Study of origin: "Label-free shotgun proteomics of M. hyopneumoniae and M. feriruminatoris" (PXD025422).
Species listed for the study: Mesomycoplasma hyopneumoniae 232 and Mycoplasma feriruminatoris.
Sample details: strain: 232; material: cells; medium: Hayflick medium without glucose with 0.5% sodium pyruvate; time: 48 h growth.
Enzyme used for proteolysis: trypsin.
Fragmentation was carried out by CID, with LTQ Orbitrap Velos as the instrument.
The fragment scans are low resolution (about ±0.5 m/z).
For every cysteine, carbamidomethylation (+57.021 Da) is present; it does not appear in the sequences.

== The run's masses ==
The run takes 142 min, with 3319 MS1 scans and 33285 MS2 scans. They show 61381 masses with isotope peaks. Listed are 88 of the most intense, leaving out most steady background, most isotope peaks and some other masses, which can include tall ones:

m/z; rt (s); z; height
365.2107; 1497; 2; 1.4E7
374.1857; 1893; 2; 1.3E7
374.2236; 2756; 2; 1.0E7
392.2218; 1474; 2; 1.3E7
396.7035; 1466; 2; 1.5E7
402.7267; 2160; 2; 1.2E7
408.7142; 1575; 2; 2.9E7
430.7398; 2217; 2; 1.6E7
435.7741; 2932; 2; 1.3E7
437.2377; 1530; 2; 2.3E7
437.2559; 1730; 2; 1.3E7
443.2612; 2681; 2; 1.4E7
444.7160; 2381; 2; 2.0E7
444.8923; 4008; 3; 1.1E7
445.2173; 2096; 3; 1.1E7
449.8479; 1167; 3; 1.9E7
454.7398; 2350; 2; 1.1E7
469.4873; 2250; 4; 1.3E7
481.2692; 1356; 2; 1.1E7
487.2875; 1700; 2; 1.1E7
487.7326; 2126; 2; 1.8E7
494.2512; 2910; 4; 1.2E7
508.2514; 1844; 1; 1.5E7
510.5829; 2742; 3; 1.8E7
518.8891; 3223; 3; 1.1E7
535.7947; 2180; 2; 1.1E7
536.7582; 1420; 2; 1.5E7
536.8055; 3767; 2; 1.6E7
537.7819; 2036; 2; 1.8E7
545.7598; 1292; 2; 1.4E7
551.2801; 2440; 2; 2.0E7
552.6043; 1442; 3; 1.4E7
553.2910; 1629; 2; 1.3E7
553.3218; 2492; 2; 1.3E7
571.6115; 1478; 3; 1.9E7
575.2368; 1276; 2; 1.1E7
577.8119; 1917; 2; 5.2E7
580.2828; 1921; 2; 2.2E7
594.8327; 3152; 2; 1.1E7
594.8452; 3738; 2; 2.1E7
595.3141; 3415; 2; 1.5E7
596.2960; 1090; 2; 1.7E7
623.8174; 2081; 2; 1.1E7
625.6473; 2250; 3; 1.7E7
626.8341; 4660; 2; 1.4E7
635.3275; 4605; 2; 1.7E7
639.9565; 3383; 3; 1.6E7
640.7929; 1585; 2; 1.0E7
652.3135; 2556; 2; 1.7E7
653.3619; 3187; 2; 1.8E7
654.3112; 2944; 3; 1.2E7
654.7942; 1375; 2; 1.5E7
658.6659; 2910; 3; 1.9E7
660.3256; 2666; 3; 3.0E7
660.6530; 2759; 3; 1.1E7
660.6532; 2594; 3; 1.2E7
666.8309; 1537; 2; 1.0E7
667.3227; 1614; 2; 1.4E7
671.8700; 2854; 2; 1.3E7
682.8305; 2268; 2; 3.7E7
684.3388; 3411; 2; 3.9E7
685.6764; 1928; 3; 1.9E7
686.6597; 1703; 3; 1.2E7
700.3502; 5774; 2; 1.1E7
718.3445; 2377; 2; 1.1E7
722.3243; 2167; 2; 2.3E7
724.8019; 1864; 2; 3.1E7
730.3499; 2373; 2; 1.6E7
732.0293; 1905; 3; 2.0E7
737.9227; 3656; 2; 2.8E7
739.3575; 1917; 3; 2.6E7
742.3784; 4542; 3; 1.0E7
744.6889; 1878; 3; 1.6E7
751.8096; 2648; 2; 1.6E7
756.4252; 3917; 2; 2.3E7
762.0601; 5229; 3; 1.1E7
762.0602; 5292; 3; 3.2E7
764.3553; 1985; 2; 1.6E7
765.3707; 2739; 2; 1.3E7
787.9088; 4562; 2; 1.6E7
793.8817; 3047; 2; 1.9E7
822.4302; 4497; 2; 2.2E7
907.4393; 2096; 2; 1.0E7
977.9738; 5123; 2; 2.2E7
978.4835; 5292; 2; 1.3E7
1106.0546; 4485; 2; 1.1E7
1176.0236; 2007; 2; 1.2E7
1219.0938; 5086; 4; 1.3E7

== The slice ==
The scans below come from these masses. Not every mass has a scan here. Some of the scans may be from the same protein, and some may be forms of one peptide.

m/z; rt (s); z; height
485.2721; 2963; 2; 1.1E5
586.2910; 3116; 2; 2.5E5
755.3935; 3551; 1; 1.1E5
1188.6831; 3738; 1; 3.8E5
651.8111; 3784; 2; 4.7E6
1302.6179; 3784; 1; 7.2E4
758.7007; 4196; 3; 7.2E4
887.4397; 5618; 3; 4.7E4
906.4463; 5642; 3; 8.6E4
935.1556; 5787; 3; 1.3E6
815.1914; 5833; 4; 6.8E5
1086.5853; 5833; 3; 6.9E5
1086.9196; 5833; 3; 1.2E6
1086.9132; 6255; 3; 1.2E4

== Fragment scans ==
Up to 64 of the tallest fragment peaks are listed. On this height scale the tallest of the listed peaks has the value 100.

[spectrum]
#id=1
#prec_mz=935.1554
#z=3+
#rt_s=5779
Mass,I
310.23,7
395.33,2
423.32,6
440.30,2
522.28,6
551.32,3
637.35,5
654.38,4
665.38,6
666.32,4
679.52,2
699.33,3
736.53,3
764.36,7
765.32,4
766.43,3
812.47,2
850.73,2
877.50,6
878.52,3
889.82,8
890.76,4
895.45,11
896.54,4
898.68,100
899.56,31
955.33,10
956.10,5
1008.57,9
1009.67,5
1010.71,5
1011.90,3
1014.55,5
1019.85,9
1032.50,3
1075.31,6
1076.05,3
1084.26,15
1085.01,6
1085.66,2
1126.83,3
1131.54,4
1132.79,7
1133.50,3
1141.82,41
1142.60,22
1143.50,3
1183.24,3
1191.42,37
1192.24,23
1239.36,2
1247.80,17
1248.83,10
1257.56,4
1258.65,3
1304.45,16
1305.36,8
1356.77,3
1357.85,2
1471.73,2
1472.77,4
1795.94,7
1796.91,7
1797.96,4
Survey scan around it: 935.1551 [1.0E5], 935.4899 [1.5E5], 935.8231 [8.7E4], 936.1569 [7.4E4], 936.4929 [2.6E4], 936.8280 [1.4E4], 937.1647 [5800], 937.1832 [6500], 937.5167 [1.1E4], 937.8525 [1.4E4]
Best candidate: PVLLVDEEIPNLDVDQHIVNFQEK [0.99]
Protein: Phosphate acetyltransferase (pta, Q600E9, Mesomycoplasma hyopneumoniae)
Labelled peaks: 551.32 -> y4, 665.38 -> y5, 764.36 -> y6, 1014.55 -> y8, 1142.60 -> y9, 1257.56 -> y10, 1356.77 -> y11, 1471.73 -> y12, 736.53 -> y12^2+, 1795.94 -> y15, 898.68 -> y15^2+, 1019.85 -> y17^2+, 1084.26 -> y18^2+, 1141.82 -> y19^2+, 1191.42 -> y20^2+, 1247.80 -> y21^2+, 1304.45 -> y22^2+, 310.23 -> b3, 423.32 -> b4, 522.28 -> b5, 637.35 -> b6, 895.45 -> b8, 1008.57 -> b9, 395.33 -> a4, 889.82 -> y15-H2O^2+ or y15-NH3^2+, 955.33 -> y16^2+ or b17-H2O^2+, 765.32 -> y6 isotope, 896.54 -> b8 isotope, 1009.67 -> b9 isotope, 1143.50 -> y9 isotope, 1258.65 -> y10 isotope, 1357.85 -> y11 isotope, 1796.91 -> y15 isotope

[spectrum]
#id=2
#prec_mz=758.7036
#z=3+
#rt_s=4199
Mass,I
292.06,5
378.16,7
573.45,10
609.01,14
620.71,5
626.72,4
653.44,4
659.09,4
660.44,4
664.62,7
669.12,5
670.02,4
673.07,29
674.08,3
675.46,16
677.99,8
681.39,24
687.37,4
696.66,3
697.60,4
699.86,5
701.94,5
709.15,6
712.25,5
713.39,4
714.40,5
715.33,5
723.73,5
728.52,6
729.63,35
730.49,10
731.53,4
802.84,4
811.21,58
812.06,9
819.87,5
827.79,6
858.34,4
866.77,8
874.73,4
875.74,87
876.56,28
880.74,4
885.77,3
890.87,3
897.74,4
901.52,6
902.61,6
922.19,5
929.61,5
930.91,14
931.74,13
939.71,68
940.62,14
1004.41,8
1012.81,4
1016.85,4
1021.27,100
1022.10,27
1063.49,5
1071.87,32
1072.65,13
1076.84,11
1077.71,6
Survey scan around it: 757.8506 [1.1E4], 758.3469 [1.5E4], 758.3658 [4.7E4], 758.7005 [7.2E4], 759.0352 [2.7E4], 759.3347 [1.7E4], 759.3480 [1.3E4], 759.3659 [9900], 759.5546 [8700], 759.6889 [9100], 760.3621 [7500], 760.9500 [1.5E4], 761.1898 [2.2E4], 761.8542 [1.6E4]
Best candidate: MTYQEYLQARLEQQNETK isolated at M+1 [0.95]
Protein: Phosphate acetyltransferase (pta, Q600E9, Mesomycoplasma hyopneumoniae)
Labelled peaks: 573.45 -> y9^2+, 609.01 -> y10^2+, 673.07 -> y11^2+, 729.63 -> y12^2+, 811.21 -> y13^2+, 875.74 -> y14^2+, 939.71 -> y15^2+, 1021.27 -> y16^2+, 681.39 -> y16^3+, 1071.87 -> y17^2+, 653.44 -> b5, 378.16 -> b3-H2O, 930.91 -> y15-NH3^2+ or y15-H2O^2+

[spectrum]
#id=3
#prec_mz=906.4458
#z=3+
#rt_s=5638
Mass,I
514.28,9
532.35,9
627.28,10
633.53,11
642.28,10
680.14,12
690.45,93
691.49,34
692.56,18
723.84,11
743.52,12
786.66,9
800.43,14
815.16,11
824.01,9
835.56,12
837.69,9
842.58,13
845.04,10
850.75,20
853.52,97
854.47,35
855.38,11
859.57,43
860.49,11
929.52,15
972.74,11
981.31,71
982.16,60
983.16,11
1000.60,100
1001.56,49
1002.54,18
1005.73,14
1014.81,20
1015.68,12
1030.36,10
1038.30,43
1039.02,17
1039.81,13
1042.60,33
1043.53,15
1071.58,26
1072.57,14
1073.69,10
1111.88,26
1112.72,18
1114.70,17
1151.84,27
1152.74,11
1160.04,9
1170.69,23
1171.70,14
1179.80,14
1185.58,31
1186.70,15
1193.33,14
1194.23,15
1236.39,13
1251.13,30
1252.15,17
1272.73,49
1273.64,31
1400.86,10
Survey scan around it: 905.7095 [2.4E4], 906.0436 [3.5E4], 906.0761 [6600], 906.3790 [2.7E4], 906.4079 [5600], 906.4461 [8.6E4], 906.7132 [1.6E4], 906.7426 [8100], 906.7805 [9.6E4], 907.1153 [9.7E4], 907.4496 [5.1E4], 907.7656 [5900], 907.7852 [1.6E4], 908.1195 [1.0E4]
Best candidate: GKETPESAEIQFQSNAFYGTMLLR [0.99]
Protein: Phosphate acetyltransferase (pta, Q600E9, Mesomycoplasma hyopneumoniae)
Labelled peaks: 532.35 -> y4, 633.53 -> y5, 690.45 -> y6, 853.52 -> y7, 1000.60 -> y8, 1071.58 -> y9, 1185.58 -> y10, 1272.73 -> y11, 1400.86 -> y12, 1038.30 -> y18^2+, 1151.84 -> y20^2+, 642.28 -> b6, 800.43 -> b8, 929.52 -> b9, 1042.60 -> b10, 1170.69 -> b11, 824.01 -> b15^2+, 859.57 -> b16^2+, 1014.81 -> b18^2+, 835.56 -> y7-H2O, 691.49 -> y6 isotope, 854.47 -> y7 isotope, 1001.56 -> y8 isotope, 1043.53 -> b10 isotope, 1072.57 -> y9 isotope, 1171.70 -> b11 isotope, 1186.70 -> y10 isotope, 1273.64 -> y11 isotope

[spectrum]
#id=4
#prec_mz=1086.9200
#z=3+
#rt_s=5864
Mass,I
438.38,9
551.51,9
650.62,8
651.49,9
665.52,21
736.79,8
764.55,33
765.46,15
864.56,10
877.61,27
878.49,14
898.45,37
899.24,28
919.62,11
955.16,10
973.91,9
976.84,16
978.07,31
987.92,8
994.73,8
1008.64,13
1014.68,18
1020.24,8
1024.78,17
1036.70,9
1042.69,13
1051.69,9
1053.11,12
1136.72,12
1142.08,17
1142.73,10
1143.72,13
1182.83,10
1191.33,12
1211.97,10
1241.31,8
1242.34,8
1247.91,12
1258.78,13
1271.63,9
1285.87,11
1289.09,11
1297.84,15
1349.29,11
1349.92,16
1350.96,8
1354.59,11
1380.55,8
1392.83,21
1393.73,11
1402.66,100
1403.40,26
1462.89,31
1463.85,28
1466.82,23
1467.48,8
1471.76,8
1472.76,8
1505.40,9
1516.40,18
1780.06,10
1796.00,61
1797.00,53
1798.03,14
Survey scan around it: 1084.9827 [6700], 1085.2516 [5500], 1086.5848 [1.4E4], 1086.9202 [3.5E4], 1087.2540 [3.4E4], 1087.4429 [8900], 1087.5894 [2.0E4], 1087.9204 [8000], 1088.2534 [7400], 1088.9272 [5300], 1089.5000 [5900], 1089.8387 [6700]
Compared with scan 1, the neutral mass is about 455.29 Da heavier. Recurring here: that scan's y15^2+, y17^2+ and y19^2+.
Best candidate: NLVKPVLLVDEEIPNLDVDQHIVN[Deamidated]FQEK [0.65]; or NLVKPVLLVDEEIPNLDVDQ[Deamidated]HIVNFQEK [0.10]; or NLVKPVLLVDEEIPNLDVDQHIVNFQ[Deamidated]EK [0.10]
Protein: Phosphate acetyltransferase (pta, Q600E9, Mesomycoplasma hyopneumoniae)
Labelled peaks (first sequence): 765.46 -> y6, 878.49 -> y7, 1143.72 -> y9, 1258.78 -> y10, 1472.76 -> y12, 898.45 -> y15^2+, 1020.24 -> y17^2+, 1142.08 -> y19^2+, 1402.66 -> y24^2+, 1466.82 -> y25^2+, 1516.40 -> y26^2+, 651.49 -> b6, 764.55 -> b7, 877.61 -> b8, 976.84 -> b9, 1349.92 -> b12, 1462.89 -> b13, 1191.33 -> b21^2+, 1247.91 -> b22^2+, 438.38 -> b4-NH3, 1354.59 -> y23^2+ or b24^2+, 1350.96 -> b12 isotope, 1463.85 -> b13 isotope

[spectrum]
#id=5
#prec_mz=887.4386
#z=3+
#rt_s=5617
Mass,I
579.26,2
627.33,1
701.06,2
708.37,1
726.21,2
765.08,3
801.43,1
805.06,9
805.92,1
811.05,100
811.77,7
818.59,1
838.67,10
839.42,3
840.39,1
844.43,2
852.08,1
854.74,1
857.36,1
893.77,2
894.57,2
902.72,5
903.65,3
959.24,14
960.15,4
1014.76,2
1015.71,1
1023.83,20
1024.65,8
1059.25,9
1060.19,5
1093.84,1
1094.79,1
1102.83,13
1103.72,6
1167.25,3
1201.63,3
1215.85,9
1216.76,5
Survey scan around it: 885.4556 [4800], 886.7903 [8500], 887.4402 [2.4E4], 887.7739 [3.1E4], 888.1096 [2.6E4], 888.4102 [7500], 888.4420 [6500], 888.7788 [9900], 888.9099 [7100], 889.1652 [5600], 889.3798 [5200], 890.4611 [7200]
Best candidate: ETPESAEIQFQSNAFYGTMLLRK [0.99]
Protein: Phosphate acetyltransferase (pta, Q600E9, Mesomycoplasma hyopneumoniae)
Labelled peaks: 701.06 -> y12^2+, 765.08 -> y13^2+, 838.67 -> y14^2+, 902.72 -> y15^2+, 959.24 -> y16^2+, 1023.83 -> y17^2+, 1059.25 -> y18^2+, 1102.83 -> y19^2+, 1167.25 -> y20^2+, 1215.85 -> y21^2+, 811.05 -> y21^3+

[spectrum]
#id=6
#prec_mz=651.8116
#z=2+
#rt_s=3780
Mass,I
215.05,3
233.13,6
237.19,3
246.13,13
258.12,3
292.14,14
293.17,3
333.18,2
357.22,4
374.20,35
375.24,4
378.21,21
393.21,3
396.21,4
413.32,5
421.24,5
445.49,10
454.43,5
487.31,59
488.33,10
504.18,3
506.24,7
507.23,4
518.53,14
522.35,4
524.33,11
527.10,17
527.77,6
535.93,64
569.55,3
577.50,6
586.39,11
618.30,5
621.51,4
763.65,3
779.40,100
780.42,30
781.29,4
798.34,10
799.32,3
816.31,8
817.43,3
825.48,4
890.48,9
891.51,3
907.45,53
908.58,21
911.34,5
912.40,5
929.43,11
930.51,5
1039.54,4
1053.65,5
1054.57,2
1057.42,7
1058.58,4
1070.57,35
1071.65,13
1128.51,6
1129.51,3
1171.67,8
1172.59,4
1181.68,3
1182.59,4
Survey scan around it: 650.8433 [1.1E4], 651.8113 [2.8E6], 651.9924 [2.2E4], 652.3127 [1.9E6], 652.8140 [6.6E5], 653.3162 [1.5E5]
Best candidate: MTYQEYLQAR [0.99]
Protein: Phosphate acetyltransferase (pta, Q600E9, Mesomycoplasma hyopneumoniae)
Labelled peaks: 246.13 -> y2, 374.20 -> y3, 487.31 -> y4, 779.40 -> y6, 907.45 -> y7, 454.43 -> y7^2+, 1070.57 -> y8, 535.93 -> y8^2+, 1171.67 -> y9, 586.39 -> y9^2+, 233.13 -> b2, 396.21 -> b3, 524.33 -> b4, 816.31 -> b6, 929.43 -> b7, 1057.42 -> b8, 1128.51 -> b9, 357.22 -> y3-NH3, 890.48 -> y7-NH3, 445.49 -> y7-H2O^2+, 215.05 -> b2-H2O, 378.21 -> b3-H2O, 506.24 -> b4-H2O, 798.34 -> b6-H2O, 911.34 -> b7-H2O, 1039.54 -> b8-H2O, 375.24 -> y3 isotope, 488.33 -> y4 isotope, 780.42 -> y6 isotope, 817.43 -> b6 isotope, 891.51 -> y7-NH3 isotope, 908.58 -> y7 isotope, 930.51 -> b7 isotope, 1058.58 -> b8 isotope, 1071.65 -> y8 isotope, 1129.51 -> b9 isotope, 1172.59 -> y9 isotope

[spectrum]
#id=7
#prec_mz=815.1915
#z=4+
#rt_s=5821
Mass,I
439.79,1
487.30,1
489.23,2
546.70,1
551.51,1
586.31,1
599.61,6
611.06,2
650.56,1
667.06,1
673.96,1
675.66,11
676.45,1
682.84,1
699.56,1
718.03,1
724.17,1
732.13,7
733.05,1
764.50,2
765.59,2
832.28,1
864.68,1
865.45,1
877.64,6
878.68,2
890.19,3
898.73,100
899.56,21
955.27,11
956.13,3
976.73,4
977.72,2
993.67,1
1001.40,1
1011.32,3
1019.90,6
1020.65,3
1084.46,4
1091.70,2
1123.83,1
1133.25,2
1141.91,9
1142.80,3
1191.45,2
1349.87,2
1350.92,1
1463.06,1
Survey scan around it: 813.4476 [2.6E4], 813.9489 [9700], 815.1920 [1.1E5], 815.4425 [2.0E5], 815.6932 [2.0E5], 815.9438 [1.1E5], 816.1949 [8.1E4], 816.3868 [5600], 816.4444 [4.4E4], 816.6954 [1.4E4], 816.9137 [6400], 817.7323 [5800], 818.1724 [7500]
Compared with scan 1, this peptide measures about 454.29 Da heavier. Recurring here: scan 1's y15^2+, y17^2+, y18^2+ and y19^2+. Shifted by that mass: that scan's b5 to 976.73 (b9 here).
Best candidate: NLVKPVLLVDEEIPNLDVDQHIVNFQEK [0.99]
Protein: Phosphate acetyltransferase (pta, Q600E9, Mesomycoplasma hyopneumoniae)
Labelled peaks: 898.73 -> y15^2+, 599.61 -> y15^3+, 955.27 -> y16^2+, 1019.90 -> y17^2+, 1084.46 -> y18^2+, 1141.91 -> y19^2+, 976.73 -> b9, 675.66 -> b12^2+, 732.13 -> b13^2+, 977.72 -> b9 isotope

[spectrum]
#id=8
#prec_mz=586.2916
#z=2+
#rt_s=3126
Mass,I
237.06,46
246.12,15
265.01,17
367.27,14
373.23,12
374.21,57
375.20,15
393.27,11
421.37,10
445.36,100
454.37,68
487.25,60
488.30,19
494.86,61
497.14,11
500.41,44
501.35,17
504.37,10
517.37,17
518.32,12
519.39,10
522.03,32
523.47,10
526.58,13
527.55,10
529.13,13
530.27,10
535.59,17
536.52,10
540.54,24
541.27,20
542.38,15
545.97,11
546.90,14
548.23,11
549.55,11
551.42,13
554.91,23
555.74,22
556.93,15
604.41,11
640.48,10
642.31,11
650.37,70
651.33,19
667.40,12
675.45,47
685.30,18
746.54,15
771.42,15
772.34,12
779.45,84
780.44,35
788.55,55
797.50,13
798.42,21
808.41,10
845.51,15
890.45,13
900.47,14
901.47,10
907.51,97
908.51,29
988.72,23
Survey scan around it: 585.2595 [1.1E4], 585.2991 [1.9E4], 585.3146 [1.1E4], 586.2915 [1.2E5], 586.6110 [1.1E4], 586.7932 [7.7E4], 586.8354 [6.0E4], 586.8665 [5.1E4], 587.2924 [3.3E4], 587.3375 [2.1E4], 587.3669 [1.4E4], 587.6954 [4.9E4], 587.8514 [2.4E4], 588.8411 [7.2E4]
Relative to scan 6, this peptide measures about 131.04 Da lighter. Recurring here: that scan's y2, y3, y4, y6, y7 and y7^2+. Shifted by that mass: scan 6's b3 to 265.01 (b2 here), b4 to 393.27 (b3 here), b6 to 685.30 (b5 here), b7 to 798.42 (b6 here).
Best candidate: TYQEYLQAR [0.99]
Protein: Phosphate acetyltransferase (pta, Q600E9, Mesomycoplasma hyopneumoniae)
Labelled peaks: 246.12 -> y2, 374.21 -> y3, 487.25 -> y4, 650.37 -> y5, 779.45 -> y6, 907.51 -> y7, 454.37 -> y7^2+, 265.01 -> b2, 393.27 -> b3, 685.30 -> b5, 798.42 -> b6, 890.45 -> y7-NH3, 237.06 -> a2, 488.30 -> y4 isotope, 651.33 -> y5 isotope, 780.44 -> y6 isotope, 908.51 -> y7 isotope

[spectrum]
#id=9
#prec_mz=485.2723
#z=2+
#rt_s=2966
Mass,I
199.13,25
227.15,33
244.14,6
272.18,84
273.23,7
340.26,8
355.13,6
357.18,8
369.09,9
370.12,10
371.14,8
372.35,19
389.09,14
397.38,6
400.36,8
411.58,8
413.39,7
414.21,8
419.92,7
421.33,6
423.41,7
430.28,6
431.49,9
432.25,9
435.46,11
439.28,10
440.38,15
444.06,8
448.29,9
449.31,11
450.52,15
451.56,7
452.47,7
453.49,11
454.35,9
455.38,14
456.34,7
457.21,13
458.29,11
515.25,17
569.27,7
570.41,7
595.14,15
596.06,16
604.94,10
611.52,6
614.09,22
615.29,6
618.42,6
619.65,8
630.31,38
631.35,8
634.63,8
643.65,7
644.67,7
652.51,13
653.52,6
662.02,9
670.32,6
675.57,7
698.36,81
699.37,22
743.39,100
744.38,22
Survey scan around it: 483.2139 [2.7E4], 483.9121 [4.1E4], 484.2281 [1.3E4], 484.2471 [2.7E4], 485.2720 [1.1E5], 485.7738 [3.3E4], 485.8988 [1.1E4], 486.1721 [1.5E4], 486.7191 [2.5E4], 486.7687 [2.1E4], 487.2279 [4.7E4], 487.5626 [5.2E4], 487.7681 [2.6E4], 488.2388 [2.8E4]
Best candidate: LIIDGADPR [0.99]
Protein: Phosphate acetyltransferase (pta, Q600E9, Mesomycoplasma hyopneumoniae)
Labelled peaks: 272.18 -> y2, 458.29 -> y4, 515.25 -> y5, 630.31 -> y6, 743.39 -> y7, 372.35 -> y7^2+, 227.15 -> b2, 340.26 -> b3, 455.38 -> b4, 698.36 -> b7, 199.13 -> a2, 631.35 -> y6 isotope, 699.37 -> b7 isotope, 744.38 -> y7 isotope

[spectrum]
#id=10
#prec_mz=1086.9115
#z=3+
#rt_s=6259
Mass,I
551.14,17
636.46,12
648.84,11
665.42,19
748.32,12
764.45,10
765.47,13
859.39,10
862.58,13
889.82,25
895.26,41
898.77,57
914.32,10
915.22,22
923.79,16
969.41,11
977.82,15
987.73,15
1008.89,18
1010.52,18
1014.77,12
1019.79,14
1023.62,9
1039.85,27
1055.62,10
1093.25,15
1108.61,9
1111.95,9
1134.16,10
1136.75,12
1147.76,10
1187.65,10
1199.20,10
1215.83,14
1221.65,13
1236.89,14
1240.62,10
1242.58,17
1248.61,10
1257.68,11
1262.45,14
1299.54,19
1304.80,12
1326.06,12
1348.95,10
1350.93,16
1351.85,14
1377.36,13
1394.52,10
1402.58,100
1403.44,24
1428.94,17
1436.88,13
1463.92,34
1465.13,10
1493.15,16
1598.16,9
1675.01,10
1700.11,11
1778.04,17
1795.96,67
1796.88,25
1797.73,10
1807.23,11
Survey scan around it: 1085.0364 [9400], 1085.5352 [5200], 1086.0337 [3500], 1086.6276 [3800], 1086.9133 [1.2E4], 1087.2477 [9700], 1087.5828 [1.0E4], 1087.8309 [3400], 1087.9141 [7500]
Relative to scan 1, the neutral mass is about 455.27 Da heavier. Shared peaks include that scan's y5, y6, y8, y10, y15, y15^2+ and y17^2+. Moved by the same mass: scan 1's b3 to 765.47 (b7 here), b5 to 977.82 (b9 here), b8 to 1350.93 (b12 here), b9 to 1463.92 (b13 here).
Best candidate: N[Deamidated]LVKPVLLVDEEIPNLDVDQHIVNFQEK [0.70]
Protein: Phosphate acetyltransferase (pta, Q600E9, Mesomycoplasma hyopneumoniae), if the peptide is right
Labelled peaks: 665.42 -> y5, 764.45 -> y6, 1014.77 -> y8, 1257.68 -> y10, 1795.96 -> y15, 898.77 -> y15^2+, 1019.79 -> y17^2+, 1402.58 -> y24^2+, 765.47 -> b7, 977.82 -> b9, 1221.65 -> b11, 1350.93 -> b12, 1463.92 -> b13, 1675.01 -> b15, 1248.61 -> b22^2+, 1240.62 -> y10-NH3, 1351.85 -> b12 isotope, 1796.88 -> y15 isotope

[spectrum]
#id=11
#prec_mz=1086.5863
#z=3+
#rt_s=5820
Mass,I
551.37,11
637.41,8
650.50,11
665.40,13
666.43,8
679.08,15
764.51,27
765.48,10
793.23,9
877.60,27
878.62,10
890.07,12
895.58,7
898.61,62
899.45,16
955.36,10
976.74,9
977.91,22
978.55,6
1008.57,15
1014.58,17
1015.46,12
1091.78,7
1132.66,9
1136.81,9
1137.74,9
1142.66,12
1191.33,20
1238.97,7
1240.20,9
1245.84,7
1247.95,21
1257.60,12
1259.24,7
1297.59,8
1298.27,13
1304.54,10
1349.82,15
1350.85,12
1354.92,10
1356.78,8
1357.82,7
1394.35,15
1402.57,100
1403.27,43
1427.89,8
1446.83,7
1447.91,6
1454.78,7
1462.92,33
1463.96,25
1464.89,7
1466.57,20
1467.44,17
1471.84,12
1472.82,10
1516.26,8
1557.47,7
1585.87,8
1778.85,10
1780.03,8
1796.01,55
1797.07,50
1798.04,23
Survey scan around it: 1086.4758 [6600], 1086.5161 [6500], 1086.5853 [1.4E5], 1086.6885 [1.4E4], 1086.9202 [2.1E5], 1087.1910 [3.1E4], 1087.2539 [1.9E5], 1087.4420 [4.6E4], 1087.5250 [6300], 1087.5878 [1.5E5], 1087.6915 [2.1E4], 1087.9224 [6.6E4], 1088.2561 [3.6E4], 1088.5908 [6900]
The same neutral mass as scan 7, at another charge and at about the same time. Shared peaks include scan 7's b9, y15^2+ and y16^2+.
Best candidate: NLVKPVLLVDEEIPNLDVDQHIVNFQEK [0.99]
Protein: Phosphate acetyltransferase (pta, Q600E9, Mesomycoplasma hyopneumoniae)
Labelled peaks: 551.37 -> y4, 665.40 -> y5, 1014.58 -> y8, 1142.66 -> y9, 1257.60 -> y10, 1356.78 -> y11, 679.08 -> y11^2+, 1471.84 -> y12, 793.23 -> y13^2+, 1796.01 -> y15, 898.61 -> y15^2+, 955.36 -> y16^2+, 637.41 -> y16^3+, 1304.54 -> y22^2+, 1402.57 -> y24^2+, 1466.57 -> y25^2+, 977.91 -> y25^3+, 1516.26 -> y26^2+, 976.74 -> b9, 1091.78 -> b10, 1349.82 -> b12, 1462.92 -> b13, 1297.59 -> b23^2+, 1427.89 -> b25^2+, 1454.78 -> y12-NH3, 1132.66 -> y19-H2O^2+, 764.51 -> y6 or b7, 877.60 -> b8 or y7, 1191.33 -> y20^2+ or b21^2+, 1247.95 -> b22^2+ or y21^2+, 1015.46 -> y8 isotope, 1350.85 -> b12 isotope, 1357.82 -> y11 isotope, 1463.96 -> b13 isotope, 1472.82 -> y12 isotope, 1797.07 -> y15 isotope

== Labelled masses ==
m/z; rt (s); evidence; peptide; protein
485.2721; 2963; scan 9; LIIDGADPR; pta
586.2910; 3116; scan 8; TYQEYLQAR; pta
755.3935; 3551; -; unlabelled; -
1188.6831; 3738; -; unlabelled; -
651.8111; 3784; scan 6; MTYQEYLQAR; pta
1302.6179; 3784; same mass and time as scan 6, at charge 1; MTYQEYLQAR; pta
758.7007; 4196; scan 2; MTYQEYLQARLEQQNETK isolated at M+1; pta
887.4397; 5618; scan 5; ETPESAEIQFQSNAFYGTMLLRK; pta
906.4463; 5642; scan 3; GKETPESAEIQFQSNAFYGTMLLR; pta
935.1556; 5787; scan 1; PVLLVDEEIPNLDVDQHIVNFQEK; pta
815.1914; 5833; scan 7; NLVKPVLLVDEEIPNLDVDQHIVNFQEK; pta
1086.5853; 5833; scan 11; NLVKPVLLVDEEIPNLDVDQHIVNFQEK; pta
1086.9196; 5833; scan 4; NLVKPVLLVDEEIPNLDVDQHIVN[Deamidated]FQEK (site uncertain); pta
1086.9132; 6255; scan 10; N[Deamidated]LVKPVLLVDEEIPNLDVDQHIVNFQEK (uncertain); pta, if the peptide is right

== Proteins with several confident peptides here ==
- Scans 1, 2, 3, 4, 5, 6, 7, 8, 9 and 11: 8 peptides of Phosphate acetyltransferase (pta, Q600E9, Mesomycoplasma hyopneumoniae). These scans cover residues 1-18, 24-32, 44-71 and 84-108 of its 317 residues. Scan 10 may belong here too.